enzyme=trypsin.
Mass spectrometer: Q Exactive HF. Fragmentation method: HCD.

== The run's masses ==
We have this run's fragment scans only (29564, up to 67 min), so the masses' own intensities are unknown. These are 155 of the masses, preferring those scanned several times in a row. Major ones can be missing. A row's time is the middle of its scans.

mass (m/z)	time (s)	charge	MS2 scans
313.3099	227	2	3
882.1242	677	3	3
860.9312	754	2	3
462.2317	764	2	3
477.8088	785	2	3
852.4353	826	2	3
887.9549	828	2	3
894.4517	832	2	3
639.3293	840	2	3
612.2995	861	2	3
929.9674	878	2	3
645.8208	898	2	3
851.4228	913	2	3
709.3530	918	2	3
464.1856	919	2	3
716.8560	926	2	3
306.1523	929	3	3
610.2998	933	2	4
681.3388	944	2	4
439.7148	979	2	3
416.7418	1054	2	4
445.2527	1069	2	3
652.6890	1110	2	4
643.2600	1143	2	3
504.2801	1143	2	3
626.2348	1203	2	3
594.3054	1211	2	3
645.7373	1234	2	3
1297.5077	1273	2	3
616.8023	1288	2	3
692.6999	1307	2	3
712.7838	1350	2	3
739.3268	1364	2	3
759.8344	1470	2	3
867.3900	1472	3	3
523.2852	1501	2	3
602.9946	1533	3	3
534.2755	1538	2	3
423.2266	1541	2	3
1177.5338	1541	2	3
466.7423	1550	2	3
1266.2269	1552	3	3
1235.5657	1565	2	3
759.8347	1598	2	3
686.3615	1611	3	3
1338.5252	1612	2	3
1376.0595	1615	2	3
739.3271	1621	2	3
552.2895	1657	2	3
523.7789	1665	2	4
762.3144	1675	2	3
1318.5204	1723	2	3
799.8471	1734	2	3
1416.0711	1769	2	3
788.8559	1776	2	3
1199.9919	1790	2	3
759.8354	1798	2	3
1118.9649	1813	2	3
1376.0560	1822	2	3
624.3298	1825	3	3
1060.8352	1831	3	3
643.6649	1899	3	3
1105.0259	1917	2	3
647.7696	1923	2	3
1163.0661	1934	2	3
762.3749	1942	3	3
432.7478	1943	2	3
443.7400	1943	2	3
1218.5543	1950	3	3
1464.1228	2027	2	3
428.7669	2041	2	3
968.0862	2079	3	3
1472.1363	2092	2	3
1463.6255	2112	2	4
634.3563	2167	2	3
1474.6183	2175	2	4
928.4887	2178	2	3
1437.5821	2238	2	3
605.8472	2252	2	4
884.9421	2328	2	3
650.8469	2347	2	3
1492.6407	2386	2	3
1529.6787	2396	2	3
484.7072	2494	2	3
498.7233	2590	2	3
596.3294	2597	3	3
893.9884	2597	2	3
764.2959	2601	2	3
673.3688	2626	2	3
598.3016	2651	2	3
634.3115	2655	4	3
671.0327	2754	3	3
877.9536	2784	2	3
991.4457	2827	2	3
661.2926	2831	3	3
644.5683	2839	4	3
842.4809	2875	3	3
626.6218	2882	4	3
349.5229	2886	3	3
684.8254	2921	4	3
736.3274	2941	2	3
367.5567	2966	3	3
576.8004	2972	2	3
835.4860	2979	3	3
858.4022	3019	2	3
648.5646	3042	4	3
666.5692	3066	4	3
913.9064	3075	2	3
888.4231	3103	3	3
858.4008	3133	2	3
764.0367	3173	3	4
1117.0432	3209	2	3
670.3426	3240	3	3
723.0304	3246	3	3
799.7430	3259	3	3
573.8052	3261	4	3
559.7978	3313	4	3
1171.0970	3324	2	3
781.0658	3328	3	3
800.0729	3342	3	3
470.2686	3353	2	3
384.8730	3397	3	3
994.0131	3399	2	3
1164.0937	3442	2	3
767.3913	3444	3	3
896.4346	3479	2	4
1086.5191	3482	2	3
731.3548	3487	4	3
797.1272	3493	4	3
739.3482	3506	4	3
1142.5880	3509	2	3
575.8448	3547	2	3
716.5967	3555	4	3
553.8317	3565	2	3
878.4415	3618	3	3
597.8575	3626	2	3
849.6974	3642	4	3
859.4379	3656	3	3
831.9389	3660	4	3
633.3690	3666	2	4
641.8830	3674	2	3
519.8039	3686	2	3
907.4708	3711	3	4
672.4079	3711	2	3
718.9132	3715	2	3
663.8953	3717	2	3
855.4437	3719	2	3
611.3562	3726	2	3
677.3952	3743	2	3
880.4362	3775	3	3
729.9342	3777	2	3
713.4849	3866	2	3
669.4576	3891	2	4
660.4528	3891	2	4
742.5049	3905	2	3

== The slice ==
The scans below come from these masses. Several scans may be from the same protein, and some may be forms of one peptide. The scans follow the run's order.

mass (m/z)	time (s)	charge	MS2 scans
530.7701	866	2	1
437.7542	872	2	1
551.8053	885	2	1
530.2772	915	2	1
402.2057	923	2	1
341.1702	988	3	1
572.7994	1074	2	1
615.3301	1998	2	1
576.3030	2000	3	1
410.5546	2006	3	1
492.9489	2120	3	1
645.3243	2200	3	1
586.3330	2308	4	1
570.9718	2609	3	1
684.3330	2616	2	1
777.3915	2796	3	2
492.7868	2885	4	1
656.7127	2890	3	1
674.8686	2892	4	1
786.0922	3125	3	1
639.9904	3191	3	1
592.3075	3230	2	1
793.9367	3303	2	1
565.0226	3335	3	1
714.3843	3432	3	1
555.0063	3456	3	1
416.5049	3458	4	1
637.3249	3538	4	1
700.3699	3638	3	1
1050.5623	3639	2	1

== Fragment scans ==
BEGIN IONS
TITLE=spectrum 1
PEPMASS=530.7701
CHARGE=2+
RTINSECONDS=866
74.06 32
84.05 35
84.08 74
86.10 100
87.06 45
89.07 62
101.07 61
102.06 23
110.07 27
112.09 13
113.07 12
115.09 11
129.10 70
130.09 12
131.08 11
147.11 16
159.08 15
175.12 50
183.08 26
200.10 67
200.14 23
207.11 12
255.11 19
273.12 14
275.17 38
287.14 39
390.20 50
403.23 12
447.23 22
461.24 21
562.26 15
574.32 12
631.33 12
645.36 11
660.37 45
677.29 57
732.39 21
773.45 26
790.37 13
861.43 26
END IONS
Annotation: 147.11 y1, 275.17 y3, 390.20 y4, 461.24 y5, 574.32 y6, 645.36 y7, 732.39 y8, 861.43 y9, 200.10 b2, 129.10 y1-H2O, 130.09 y1-NH3, 200.14 y2-H2O, 183.08 b2-NH3, 84.05 immonium E-H2O, 84.08 immonium K-NH3, 86.10 immonium L/I, 101.07 immonium Q, 102.06 immonium E
Sequence: AQESAIAN(deam)GAK
ID confidence: 99%

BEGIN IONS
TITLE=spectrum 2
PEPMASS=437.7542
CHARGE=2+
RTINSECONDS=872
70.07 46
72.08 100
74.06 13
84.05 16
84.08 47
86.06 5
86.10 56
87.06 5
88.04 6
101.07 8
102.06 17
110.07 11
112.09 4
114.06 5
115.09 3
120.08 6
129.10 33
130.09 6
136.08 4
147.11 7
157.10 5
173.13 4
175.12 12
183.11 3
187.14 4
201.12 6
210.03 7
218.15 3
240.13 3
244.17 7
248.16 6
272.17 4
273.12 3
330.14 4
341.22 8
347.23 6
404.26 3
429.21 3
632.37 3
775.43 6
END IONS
Annotation: 147.11 y1, 248.16 y2, 347.23 y3, 775.43 y8, 157.10 b2, 429.21 b5, 130.09 y1-NH3, 129.10 a2, 273.12 SNA internal, 330.14 GSNA internal, 72.08 immonium V, 74.06 immonium T, 84.08 immonium K-NH3, 87.06 immonium N
Sequence: VGSNAVVTK
ID confidence: 99%

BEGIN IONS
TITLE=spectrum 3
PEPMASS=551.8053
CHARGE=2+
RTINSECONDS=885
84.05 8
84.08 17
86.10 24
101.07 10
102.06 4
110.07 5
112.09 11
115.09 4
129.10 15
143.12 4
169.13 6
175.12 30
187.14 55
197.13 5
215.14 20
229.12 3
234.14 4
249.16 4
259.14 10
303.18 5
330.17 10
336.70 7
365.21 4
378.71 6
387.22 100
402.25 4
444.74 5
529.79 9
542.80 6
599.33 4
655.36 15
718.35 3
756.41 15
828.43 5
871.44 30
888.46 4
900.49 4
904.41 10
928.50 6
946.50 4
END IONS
Annotation: 175.12 y1, 303.18 y2, 402.25 y3, 336.70 y6++, 387.22 y7++, 888.46 y8, 444.74 y8++, 215.14 b2, 330.17 b3, 655.36 y6-NH3, 756.41 y7-NH3, 378.71 y7-NH3++, 871.44 y8-NH3, 197.13 b2-H2O, 187.14 a2, 542.80 prec-H2O++, 229.12 LD internal, 84.05 immonium Q-NH3, 86.10 immonium L/I, 101.07 immonium Q, 112.09 immonium R-NH3
Sequence: TLDTGGRVQR
ID confidence: 99%

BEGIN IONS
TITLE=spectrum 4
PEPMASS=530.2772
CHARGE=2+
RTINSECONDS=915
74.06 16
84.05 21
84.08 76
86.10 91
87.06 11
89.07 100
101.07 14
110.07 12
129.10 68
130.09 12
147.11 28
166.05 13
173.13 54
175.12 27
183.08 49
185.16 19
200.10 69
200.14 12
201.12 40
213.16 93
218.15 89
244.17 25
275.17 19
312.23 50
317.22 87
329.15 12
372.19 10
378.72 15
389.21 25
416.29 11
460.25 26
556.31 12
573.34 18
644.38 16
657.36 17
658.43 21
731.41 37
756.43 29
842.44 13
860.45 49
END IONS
Against scan 1, this peptide measures about 0.99 Da lighter. The peaks in common include that scan's b2, y1 and y3. Moved by the same mass: that scan's y4 to 389.21, y5 to 460.25, y6 to 573.34, y7 to 644.38, y8 to 731.41.
Annotation: 147.11 y1, 218.15 y2, 275.17 y3, 389.21 y4, 460.25 y5, 573.34 y6, 644.38 y7, 731.41 y8, 860.45 y9, 200.10 b2, 329.15 b3, 129.10 y1-H2O, 130.09 y1-NH3, 200.14 y2-H2O, 201.12 y2-NH3, 372.19 y4-NH3, 556.31 y6-NH3, 842.44 y9-H2O, 183.08 b2-NH3, 84.05 immonium E-H2O, 84.08 immonium K-NH3, 86.10 immonium L/I, 87.06 immonium N, 101.07 immonium Q
Sequence: AQESAIANGAK
ID confidence: 99%

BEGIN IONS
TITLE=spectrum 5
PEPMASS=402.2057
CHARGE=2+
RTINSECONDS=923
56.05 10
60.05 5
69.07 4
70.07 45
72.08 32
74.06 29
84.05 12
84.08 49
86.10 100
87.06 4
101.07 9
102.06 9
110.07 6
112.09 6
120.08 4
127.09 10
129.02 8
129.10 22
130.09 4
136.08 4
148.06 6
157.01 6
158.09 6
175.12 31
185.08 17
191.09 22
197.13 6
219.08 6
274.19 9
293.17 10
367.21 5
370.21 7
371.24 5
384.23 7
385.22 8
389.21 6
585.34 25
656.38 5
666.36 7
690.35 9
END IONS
Annotation: 175.12 y1, 389.21 y3, 585.34 y5, 293.17 y5++, 656.38 y6, 219.08 b2, 158.09 y1-NH3, 191.09 a2, 370.21 prec-CH4SO++, 70.07 immonium P, 72.08 immonium V, 112.09 immonium R-NH3
Sequence: M(ox)APVVDR
ID confidence: 98%

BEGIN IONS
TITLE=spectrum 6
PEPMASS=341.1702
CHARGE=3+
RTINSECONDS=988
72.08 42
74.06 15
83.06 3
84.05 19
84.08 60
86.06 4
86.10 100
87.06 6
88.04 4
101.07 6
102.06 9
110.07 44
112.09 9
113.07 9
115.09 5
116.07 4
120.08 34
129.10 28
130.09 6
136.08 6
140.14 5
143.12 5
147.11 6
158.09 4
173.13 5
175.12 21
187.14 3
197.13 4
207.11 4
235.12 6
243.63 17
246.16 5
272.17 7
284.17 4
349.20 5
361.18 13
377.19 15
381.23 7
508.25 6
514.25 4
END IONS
Annotation: 175.12 y1, 361.18 y3, 508.25 y4, 377.19 b3, 514.25 b4, 158.09 y1-NH3, 349.20 a3, 84.05 immonium E-H2O, 102.06 immonium E, 110.07 immonium H, 112.09 immonium R-NH3, 120.08 immonium F, 136.08 immonium Y
Sequence: RYGHFGER
ID confidence: 98%

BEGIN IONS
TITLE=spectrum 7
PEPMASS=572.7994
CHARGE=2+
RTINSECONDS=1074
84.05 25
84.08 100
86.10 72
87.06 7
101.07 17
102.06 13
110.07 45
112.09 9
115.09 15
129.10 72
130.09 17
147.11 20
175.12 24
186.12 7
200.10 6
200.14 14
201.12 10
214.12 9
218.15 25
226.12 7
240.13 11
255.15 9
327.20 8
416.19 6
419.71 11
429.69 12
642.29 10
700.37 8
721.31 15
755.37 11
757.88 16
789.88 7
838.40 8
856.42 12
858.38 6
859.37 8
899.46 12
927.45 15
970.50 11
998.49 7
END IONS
Annotation: 147.11 y1, 218.15 y2, 416.19 b3, 642.29 b5, 755.37 b6, 856.42 b7, 927.45 b8, 998.49 b9, 129.10 y1-H2O, 130.09 y1-NH3, 200.14 y2-H2O, 201.12 y2-NH3, 838.40 b7-H2O, 419.71 b7-H2O++, 899.46 a8, 970.50 a9, 84.05 immonium E-H2O, 84.08 immonium K-NH3, 86.10 immonium L/I, 102.06 immonium E, 112.09 immonium R-NH3
Sequence: SD(cam)RPELTAAK
ID confidence: 65%
Other candidates: SDRPE(cam)LTAAK (confidence 5%); other (confidence 30%)

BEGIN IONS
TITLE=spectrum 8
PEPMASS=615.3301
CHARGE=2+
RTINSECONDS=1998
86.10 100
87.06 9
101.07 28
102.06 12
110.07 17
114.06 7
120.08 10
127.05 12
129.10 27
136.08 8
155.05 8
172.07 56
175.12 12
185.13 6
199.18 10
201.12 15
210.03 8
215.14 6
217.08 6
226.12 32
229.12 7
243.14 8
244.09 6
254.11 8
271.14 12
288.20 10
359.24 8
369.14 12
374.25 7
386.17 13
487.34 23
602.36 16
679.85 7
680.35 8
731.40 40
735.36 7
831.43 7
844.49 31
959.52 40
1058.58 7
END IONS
Annotation: 374.25 y3, 487.34 y4, 602.36 y5, 731.40 y6, 844.49 y7, 959.52 y8, 1058.58 y9, 172.07 b2, 271.14 b3, 386.17 b4, 129.10 y1-H2O, 201.12 y2-NH3, 155.05 b2-NH3, 254.11 b3-NH3, 369.14 b4-NH3, 243.14 a3, 229.12 DI internal, 86.10 immonium L/I, 87.06 immonium N, 102.06 immonium E
Sequence: GNVDIEDLRAK
ID confidence: 99%

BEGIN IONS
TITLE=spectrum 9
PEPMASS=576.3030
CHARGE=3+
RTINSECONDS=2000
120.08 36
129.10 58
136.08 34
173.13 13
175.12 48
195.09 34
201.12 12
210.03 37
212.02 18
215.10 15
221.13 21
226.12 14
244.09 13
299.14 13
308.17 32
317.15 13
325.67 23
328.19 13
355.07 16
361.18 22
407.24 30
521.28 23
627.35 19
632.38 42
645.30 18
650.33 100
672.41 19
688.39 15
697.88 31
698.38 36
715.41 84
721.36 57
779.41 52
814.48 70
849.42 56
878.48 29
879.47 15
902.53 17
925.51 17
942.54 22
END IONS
Annotation: 175.12 y1, 779.41 y6, 878.48 y7, 195.09 b2, 308.17 b3, 407.24 b4, 521.28 b5, 650.33 b6, 325.67 b6++, 721.36 b7, 361.18 b7++, 849.42 b8, 715.41 y6-CH4SO, 814.48 y7-CH4SO, 942.54 y8-CH4SO, 317.15 b6-NH3++, 173.13 SL-CO internal, 201.12 SL internal, 244.09 NE internal
Sequence: HGIVNEAQVM(ox)ESLKR
ID confidence: 99%

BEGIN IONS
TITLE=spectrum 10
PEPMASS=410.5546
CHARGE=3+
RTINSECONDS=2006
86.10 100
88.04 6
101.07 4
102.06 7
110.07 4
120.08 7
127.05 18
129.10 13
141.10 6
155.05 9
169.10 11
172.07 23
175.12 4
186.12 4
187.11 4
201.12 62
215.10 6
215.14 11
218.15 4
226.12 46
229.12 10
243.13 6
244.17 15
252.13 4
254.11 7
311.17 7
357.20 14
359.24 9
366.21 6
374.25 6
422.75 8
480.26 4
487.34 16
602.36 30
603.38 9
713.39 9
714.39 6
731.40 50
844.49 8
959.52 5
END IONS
Same neutral mass as scan 8, at another charge and at about the same time. The peaks in common include that scan's b2, y3, y4, y5, y6, y7 and y8.
Annotation: 218.15 y2, 374.25 y3, 487.34 y4, 244.17 y4++, 602.36 y5, 731.40 y6, 366.21 y6++, 844.49 y7, 422.75 y7++, 959.52 y8, 480.26 y8++, 172.07 b2, 129.10 y1-H2O, 201.12 y2-NH3, 713.39 y6-H2O, 357.20 y6-H2O++, 155.05 b2-NH3, 254.11 b3-NH3, 187.11 VD-CO internal, 215.10 VD internal, 215.14 IE-CO internal, 229.12 DI internal, 243.13 IE internal, 86.10 immonium L/I, 88.04 immonium D, 102.06 immonium E
Sequence: GNVDIEDLRAK
ID confidence: 99%

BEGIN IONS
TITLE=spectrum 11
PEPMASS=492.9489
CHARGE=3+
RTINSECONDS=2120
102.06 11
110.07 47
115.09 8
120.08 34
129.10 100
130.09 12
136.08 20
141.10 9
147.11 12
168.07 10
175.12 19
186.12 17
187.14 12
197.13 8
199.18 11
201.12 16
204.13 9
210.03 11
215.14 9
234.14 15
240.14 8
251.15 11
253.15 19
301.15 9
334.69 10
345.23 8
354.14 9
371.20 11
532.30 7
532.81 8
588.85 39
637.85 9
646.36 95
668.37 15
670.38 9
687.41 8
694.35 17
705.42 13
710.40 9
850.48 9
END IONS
Annotation: 175.12 y1, 345.23 y3, 687.41 y6, 850.48 y7, 532.30 y9++, 588.85 y10++, 646.36 y11++, 186.12 b2, 301.15 b3, 670.38 y6-NH3, 637.85 y11-NH3++, 136.08 immonium Y, 532.81 y9++ isotope
Sequence: GKDLGRYQTLIGR
ID confidence: 99%

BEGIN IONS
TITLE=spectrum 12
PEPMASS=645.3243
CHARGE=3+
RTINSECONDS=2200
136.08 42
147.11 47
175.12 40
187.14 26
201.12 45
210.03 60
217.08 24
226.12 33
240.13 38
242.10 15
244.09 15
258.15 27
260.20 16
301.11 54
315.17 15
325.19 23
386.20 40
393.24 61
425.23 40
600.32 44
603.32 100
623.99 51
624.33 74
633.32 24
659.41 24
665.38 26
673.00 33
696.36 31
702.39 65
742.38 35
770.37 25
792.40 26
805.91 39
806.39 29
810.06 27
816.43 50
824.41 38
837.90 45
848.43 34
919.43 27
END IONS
Annotation: 147.11 y1, 260.20 y2, 425.23 y8++, 696.36 y13++, 301.11 b4, 742.38 b8, 837.90 b17++, 393.24 y8-CH4SO++, 623.99 prec-CH4SO+++, 624.33 prec-CH4SO+++ isotope
Sequence: AGGDIEKAIDDM(ox)RASGAIK
ID confidence: 90%

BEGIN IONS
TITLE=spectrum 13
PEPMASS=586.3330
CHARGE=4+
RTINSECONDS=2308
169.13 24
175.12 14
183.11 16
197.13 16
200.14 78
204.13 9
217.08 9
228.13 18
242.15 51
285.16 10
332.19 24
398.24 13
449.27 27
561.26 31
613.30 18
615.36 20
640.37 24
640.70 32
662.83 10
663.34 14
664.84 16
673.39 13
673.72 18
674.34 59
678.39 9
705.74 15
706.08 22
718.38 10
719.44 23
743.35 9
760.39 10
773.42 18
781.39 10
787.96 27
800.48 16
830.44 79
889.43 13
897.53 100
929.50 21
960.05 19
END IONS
Annotation: 175.12 y1, 615.36 y6, 800.48 y8, 897.53 y9, 449.27 y9++, 719.44 y14++, 787.96 y15++, 960.05 y19++, 640.37 y19+++, 673.39 y20+++, 705.74 y21+++, 228.13 b2, 200.14 a2, 169.13 PV-CO internal, 197.13 PV internal, 242.15 QI internal, 640.70 y19+++ isotope, 673.72 y20+++ isotope, 706.08 y21+++ isotope
Sequence: NIPVGSTVHGIELKPGKGAQIAR
ID confidence: 90%

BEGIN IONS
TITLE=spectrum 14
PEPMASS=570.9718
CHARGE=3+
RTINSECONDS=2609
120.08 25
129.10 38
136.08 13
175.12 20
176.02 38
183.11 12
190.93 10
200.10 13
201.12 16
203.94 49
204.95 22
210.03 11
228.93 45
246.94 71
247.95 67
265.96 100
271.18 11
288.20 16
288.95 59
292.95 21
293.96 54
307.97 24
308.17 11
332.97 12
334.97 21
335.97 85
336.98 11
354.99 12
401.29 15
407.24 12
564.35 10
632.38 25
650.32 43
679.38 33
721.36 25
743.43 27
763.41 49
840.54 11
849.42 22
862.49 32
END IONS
Compared with scan 9, the neutral mass is about 15.99 Da lighter. Recurring here: that scan's b3, b4, b6, b7, b8 and y1. Shifted by that mass: scan 9's y6 to 763.41, y7 to 862.49.
Annotation: 175.12 y1, 632.38 y5, 763.41 y6, 862.49 y7, 308.17 b3, 407.24 b4, 650.32 b6, 721.36 b7, 849.42 b8
Sequence: HGIVNEAQVMESLKR
ID confidence: 98%

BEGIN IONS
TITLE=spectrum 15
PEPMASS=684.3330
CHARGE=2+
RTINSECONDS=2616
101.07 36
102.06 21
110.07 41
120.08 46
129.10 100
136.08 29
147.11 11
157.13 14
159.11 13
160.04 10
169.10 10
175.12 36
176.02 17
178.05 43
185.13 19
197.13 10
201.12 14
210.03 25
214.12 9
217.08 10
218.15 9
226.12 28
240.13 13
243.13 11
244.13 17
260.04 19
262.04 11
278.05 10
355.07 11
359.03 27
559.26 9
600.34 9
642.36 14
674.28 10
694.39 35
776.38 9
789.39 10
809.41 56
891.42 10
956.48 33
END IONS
Annotation: 175.12 y1, 694.39 y6, 809.41 y7, 956.48 y8, 559.26 b5, 674.28 b6, 101.07 immonium Q, 120.08 immonium F, 136.08 immonium Y
Sequence: (pyro)-QGDKFDSVYAVR
ID confidence: 90%

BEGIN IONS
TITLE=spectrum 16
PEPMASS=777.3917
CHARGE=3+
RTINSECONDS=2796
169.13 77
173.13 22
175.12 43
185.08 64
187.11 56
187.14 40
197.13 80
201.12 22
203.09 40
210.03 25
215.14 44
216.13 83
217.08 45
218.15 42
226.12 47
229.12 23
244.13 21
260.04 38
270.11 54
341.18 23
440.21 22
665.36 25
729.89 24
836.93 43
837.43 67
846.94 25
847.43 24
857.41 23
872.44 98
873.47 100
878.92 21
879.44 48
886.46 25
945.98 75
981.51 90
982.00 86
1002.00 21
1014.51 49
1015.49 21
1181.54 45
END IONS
Annotation: 218.15 y2, 665.36 y13++, 729.89 y14++, 836.93 y16++, 872.44 y17++, 945.98 y18++, 981.51 y19++, 270.11 b3, 440.21 b5, 201.12 y2-NH3, 837.43 y16++ isotope
Sequence: GDPVAFAVDEQPRAGTTAESLAK
ID confidence: 90%

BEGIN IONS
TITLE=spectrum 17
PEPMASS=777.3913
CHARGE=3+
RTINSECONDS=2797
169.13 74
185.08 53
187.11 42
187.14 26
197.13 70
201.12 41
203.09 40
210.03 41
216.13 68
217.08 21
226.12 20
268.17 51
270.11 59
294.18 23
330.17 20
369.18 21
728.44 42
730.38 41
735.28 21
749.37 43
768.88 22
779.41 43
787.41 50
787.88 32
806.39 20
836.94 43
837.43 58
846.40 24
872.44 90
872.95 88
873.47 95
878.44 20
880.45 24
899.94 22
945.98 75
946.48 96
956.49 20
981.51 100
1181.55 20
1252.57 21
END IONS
Same precursor as scan 16 and at about the same time. Recurring here: that scan's b3, y16++, y17++, y18++ and y19++.
Annotation: 787.41 y15++, 836.94 y16++, 872.44 y17++, 945.98 y18++, 981.51 y19++, 270.11 b3, 369.18 b4, 806.39 b16++, 201.12 y2-NH3, 268.17 PVA internal, 330.17 ESL internal, 946.48 y18++ isotope
Sequence: GDPVAFAVDEQPRAGTTAESLAK
ID confidence: 90%

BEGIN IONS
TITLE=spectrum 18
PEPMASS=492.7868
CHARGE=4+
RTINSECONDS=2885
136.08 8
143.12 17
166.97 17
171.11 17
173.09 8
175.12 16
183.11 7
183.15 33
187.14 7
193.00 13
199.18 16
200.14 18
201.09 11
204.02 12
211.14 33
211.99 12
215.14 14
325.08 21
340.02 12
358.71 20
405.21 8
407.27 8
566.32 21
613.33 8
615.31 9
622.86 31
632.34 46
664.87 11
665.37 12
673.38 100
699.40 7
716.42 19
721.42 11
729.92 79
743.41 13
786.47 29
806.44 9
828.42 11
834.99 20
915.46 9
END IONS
Annotation: 175.12 y1, 716.42 y6, 358.71 y6++, 566.32 y10++, 622.86 y11++, 673.38 y12++, 729.92 y13++, 786.47 y14++, 834.99 y15++, 171.11 b2, 915.46 y8-NH3, 664.87 y12-NH3++, 143.12 a2, 173.09 AE-CO internal, 183.15 PL-CO internal, 187.14 IT-CO internal, 200.14 AK internal, 201.09 AE internal, 211.14 PL internal, 215.14 IT internal, 665.37 y12-NH3++ isotope
Sequence: VAEPLITLAKTDSLANRR
ID confidence: 99%

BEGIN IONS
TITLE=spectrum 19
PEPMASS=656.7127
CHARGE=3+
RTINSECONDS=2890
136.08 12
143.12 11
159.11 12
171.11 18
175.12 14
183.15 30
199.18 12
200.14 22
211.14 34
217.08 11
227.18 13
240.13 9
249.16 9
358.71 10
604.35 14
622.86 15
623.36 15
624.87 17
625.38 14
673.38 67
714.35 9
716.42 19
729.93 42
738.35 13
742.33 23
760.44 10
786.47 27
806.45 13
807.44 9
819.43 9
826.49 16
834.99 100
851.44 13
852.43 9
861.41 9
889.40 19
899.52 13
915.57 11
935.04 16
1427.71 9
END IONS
The same neutral mass as scan 18, in a different charge state and at about the same time. Shared peaks include scan 18's y1, y6, y6++, y11++, y12++, y13++, y14++ and y15++.
Annotation: 175.12 y1, 716.42 y6, 358.71 y6++, 622.86 y11++, 673.38 y12++, 729.93 y13++, 786.47 y14++, 834.99 y15++, 899.52 y16++, 935.04 y17++, 171.11 b2, 826.49 y15-NH3++, 143.12 a2, 183.15 PL-CO internal, 199.18 LI-CO internal, 200.14 AK internal, 211.14 PL internal, 217.08 TD internal, 227.18 LI internal, 623.36 y11++ isotope
Sequence: VAEPLITLAKTDSLANRR
ID confidence: 99%

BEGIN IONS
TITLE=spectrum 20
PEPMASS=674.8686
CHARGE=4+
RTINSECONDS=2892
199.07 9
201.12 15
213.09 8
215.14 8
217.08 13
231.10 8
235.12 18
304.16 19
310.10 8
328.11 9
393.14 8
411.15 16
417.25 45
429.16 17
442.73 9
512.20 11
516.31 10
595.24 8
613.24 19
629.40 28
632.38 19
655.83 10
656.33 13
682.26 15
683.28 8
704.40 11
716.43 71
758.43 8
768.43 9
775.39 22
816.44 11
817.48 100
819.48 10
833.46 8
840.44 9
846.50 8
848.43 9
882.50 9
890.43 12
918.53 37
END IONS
Annotation: 304.16 y2, 417.25 y3, 516.31 y4, 629.40 y5, 704.40 y12++, 816.44 b14++
Sequence: M(ox)TLLISHRFSSVRSADHIIVLER
ID confidence: 80%
Other candidates: other (confidence 20%)

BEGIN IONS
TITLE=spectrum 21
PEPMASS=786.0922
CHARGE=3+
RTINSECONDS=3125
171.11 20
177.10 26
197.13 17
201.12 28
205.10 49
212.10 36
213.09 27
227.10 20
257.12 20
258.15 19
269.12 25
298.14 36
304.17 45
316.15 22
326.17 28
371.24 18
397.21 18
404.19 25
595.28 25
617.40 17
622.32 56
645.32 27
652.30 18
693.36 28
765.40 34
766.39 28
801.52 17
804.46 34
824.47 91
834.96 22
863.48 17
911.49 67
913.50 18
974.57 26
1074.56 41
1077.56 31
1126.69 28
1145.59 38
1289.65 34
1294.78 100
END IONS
Annotation: 617.40 y5, 801.52 y7, 1126.69 y10, 1294.78 y12, 863.48 y16++, 205.10 b2, 304.17 b3, 258.15 y2-NH3, 177.10 a2, 257.12 AGQ internal, 269.12 GPN internal, 326.17 PVE internal, 397.21 APVE internal
Sequence: GFVAGQAGPNYPAPVEAIKTIQK
ID confidence: 90%

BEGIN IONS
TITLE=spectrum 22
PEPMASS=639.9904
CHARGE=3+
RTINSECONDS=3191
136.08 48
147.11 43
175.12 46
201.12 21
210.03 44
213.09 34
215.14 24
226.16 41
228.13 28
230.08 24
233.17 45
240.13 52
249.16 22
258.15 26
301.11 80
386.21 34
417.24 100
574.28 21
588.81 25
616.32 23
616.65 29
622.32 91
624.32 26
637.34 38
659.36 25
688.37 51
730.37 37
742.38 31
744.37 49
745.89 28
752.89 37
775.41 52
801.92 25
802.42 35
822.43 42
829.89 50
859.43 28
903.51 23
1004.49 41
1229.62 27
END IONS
Against scan 12, this peptide measures about 16.00 Da lighter. Recurring here: that scan's b4, b8 and y1. Shifted by that mass, divided by the ion's charge: that scan's b17++ to 829.89, y8++ to 417.24, y13++ to 688.37.
Annotation: 147.11 y1, 417.24 y8++, 588.81 y11++, 624.32 y12++, 688.37 y13++, 752.89 y14++, 301.11 b4, 742.38 b8, 829.89 b17++, 1229.62 y12-H2O, 230.08 GGD internal
Sequence: AGGDIEKAIDDMRASGAIK
ID confidence: 90%

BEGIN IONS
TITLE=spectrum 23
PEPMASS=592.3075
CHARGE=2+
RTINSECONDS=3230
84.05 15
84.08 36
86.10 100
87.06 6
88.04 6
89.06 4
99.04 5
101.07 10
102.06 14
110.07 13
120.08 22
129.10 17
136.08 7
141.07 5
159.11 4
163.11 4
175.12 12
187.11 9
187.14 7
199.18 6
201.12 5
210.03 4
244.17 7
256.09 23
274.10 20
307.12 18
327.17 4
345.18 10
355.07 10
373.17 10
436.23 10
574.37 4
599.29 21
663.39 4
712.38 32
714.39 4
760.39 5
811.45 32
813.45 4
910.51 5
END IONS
Annotation: 175.12 y1, 436.23 y4, 599.29 y5, 712.38 y6, 811.45 y7, 910.51 y8, 274.10 b3, 373.17 b4, 141.07 b2-H2O, 256.09 b3-H2O, 345.18 a4, 86.10 immonium L/I, 88.04 immonium D, 120.08 immonium F, 136.08 immonium Y
Sequence: GTDVVLYGFGR
ID confidence: 99%

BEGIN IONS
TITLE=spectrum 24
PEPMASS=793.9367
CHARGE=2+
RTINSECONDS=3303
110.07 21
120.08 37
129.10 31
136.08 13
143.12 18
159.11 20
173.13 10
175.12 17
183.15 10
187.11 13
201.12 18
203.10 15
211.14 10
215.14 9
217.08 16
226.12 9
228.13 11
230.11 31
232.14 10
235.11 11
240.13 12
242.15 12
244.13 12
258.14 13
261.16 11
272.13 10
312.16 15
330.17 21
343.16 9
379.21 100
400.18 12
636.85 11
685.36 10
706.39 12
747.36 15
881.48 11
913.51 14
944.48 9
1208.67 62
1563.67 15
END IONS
Annotation: 175.12 y1, 232.14 y2, 379.21 y3, 706.39 y6, 636.85 y11++, 201.12 b2, 881.48 b8, 1208.67 b11, 685.36 y12-NH3++, 173.13 a2, 228.13 LN internal, 120.08 immonium F
Sequence: SLNPRDVVIVDFGR
ID confidence: 90%

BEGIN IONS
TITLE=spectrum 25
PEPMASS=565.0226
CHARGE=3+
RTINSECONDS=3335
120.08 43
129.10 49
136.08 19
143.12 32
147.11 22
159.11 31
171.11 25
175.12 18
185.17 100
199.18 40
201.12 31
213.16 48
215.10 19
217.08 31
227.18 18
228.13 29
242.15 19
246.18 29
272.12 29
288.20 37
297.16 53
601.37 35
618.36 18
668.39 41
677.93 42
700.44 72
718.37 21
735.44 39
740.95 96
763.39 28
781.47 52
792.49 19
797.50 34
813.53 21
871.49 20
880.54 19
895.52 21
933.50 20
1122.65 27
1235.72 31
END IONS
Annotation: 147.11 y1, 246.18 y2, 700.44 y7, 813.53 y8, 740.95 y14++, 797.50 y15++, 213.16 b2, 668.39 b6, 781.47 b7, 880.54 b8, 129.10 y1-H2O, 185.17 a2, 228.13 IGG internal
Sequence: VLANNRLVIGGLNLVK
ID confidence: 99%

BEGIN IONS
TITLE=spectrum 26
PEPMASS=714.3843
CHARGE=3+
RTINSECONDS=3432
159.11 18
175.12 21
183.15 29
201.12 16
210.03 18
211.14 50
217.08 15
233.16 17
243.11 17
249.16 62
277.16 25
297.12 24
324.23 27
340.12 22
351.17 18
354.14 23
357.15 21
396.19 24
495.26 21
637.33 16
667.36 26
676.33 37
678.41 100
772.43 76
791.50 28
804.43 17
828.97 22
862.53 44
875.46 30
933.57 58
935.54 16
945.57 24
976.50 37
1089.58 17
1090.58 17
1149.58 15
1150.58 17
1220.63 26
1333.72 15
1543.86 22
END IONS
Annotation: 175.12 y1, 676.33 y6, 804.43 y7, 875.46 y8, 976.50 y9, 1089.58 y10, 1220.63 y11, 1333.72 y12, 667.36 y12++, 1543.86 y14, 772.43 y14++, 828.97 y15++, 243.11 b3, 357.15 b4, 340.12 b4-NH3, 324.23 IPI internal, 1090.58 y10 isotope
Sequence: GANNQIPIIMLTAKGDELSR
ID confidence: 99%

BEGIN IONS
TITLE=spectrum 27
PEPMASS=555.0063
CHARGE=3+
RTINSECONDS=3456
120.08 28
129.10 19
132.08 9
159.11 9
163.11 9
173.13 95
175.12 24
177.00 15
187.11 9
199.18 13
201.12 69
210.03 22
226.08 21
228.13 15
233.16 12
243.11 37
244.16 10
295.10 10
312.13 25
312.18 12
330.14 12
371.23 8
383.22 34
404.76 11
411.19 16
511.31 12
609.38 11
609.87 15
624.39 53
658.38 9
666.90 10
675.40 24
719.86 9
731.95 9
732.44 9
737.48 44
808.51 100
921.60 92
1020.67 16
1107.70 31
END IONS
Annotation: 175.12 y1, 312.18 y2, 383.22 y3, 511.31 y4, 624.39 y5, 737.48 y6, 808.51 y7, 404.76 y7++, 921.60 y8, 1020.67 y9, 1107.70 y10, 675.40 y12++, 731.95 y13++, 201.12 b2, 609.38 y11-H2O++, 609.87 y11-NH3++, 666.90 y12-NH3++, 173.13 a2, 159.11 SV-CO internal, 187.11 SV internal, 228.13 IN internal, 243.11 NQ internal, 312.13 NQS-H2O internal, 330.14 NQS internal, 371.23 SVIA internal
Sequence: SLINQSVIAILKAHR
ID confidence: 99%

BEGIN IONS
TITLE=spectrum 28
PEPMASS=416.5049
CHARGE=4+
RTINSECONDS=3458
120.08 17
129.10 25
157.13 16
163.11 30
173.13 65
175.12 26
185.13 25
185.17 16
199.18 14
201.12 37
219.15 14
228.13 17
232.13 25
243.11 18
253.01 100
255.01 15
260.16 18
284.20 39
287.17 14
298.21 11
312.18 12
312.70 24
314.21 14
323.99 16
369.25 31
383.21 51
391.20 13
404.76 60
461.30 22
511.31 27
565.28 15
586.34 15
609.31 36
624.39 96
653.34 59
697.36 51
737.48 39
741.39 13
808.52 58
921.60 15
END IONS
The same neutral mass as scan 27, at another charge and at about the same time. Shared peaks include that scan's y2, y3, y4, y5, y6, y7, y7++ and y8.
Annotation: 175.12 y1, 312.18 y2, 383.21 y3, 511.31 y4, 624.39 y5, 312.70 y5++, 737.48 y6, 369.25 y6++, 808.52 y7, 404.76 y7++, 921.60 y8, 461.30 y8++, 201.12 b2, 314.21 b3, 173.13 a2, 157.13 IA-CO internal, 185.13 IA internal, 228.13 IN internal, 243.11 NQ internal, 298.21 IAI internal
Sequence: SLINQSVIAILKAHR
ID confidence: 99%

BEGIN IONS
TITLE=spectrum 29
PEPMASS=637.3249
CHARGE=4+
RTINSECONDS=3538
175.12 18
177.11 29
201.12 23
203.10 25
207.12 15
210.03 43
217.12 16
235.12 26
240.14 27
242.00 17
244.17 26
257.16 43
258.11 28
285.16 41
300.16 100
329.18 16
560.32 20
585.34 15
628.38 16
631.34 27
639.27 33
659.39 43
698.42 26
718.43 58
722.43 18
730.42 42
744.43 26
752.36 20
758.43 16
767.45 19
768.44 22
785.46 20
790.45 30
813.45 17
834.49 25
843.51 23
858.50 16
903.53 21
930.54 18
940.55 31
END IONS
Annotation: 175.12 y1, 631.34 y5, 744.43 y6, 843.51 y7, 940.55 y8, 585.34 y10++, 639.27 b6, 752.36 b7, 257.16 y2-NH3
Sequence: HGTDEVITTFEM(ox)KTPVLLDEVR
ID confidence: 90%

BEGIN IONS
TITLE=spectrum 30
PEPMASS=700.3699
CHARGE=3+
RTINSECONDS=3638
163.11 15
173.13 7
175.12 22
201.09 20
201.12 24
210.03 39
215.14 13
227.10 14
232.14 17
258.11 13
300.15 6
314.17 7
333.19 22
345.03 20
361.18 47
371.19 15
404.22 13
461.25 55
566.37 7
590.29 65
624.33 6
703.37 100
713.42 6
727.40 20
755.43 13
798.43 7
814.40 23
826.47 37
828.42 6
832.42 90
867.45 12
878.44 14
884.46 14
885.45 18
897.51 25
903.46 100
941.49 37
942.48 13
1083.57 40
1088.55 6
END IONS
Annotation: 175.12 y1, 404.22 y4, 461.25 y5, 590.29 y6, 703.37 y7, 832.42 y8, 903.46 y9, 371.19 b4, 727.40 b7, 826.47 b8, 897.51 b9, 1083.57 b11, 814.40 y8-H2O, 201.09 AE internal, 258.11 AEG internal, 300.15 ALD internal, 314.17 LAE internal
Sequence: AALDKLDVAEGLAELEGSAAR
ID confidence: 98%

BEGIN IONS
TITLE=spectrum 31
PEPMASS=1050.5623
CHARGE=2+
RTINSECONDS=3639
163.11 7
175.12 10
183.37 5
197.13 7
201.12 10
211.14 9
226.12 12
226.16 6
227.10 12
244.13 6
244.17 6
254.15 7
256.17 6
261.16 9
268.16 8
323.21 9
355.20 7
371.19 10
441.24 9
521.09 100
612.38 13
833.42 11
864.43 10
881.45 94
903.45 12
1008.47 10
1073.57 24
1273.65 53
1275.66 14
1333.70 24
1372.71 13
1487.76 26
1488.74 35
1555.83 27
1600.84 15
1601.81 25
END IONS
Annotation: 175.12 y1, 903.45 y9, 1073.57 y11, 1273.65 y13, 1372.71 y14, 1487.76 y15, 1600.84 y16, 256.17 b3, 371.19 b4, 612.38 b6
Sequence: AALDKLDVAEGLAELEGSAAR isolated at M+1
ID confidence: 90%

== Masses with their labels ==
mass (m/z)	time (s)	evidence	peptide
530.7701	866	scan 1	AQESAIAN(deam)GAK
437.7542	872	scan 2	VGSNAVVTK
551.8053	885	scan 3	TLDTGGRVQR
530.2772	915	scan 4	AQESAIANGAK
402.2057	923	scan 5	M(ox)APVVDR
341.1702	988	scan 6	RYGHFGER
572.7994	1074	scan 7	SD(cam)RPELTAAK (uncertain)
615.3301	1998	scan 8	GNVDIEDLRAK
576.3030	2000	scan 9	HGIVNEAQVM(ox)ESLKR
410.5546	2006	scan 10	GNVDIEDLRAK
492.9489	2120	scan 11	GKDLGRYQTLIGR
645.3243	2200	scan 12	AGGDIEKAIDDM(ox)RASGAIK
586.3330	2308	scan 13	NIPVGSTVHGIELKPGKGAQIAR
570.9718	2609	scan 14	HGIVNEAQVMESLKR
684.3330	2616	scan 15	(pyro)-QGDKFDSVYAVR
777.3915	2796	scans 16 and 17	GDPVAFAVDEQPRAGTTAESLAK
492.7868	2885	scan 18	VAEPLITLAKTDSLANRR
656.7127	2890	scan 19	VAEPLITLAKTDSLANRR
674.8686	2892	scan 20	M(ox)TLLISHRFSSVRSADHIIVLER (uncertain)
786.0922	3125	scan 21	GFVAGQAGPNYPAPVEAIKTIQK
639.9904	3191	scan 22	AGGDIEKAIDDMRASGAIK
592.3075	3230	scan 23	GTDVVLYGFGR
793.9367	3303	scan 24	SLNPRDVVIVDFGR
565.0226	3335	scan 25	VLANNRLVIGGLNLVK
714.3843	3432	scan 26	GANNQIPIIMLTAKGDELSR
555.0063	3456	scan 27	SLINQSVIAILKAHR
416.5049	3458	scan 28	SLINQSVIAILKAHR
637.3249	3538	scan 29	HGTDEVITTFEM(ox)KTPVLLDEVR
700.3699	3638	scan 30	AALDKLDVAEGLAELEGSAAR
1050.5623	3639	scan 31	AALDKLDVAEGLAELEGSAAR isolated at M+1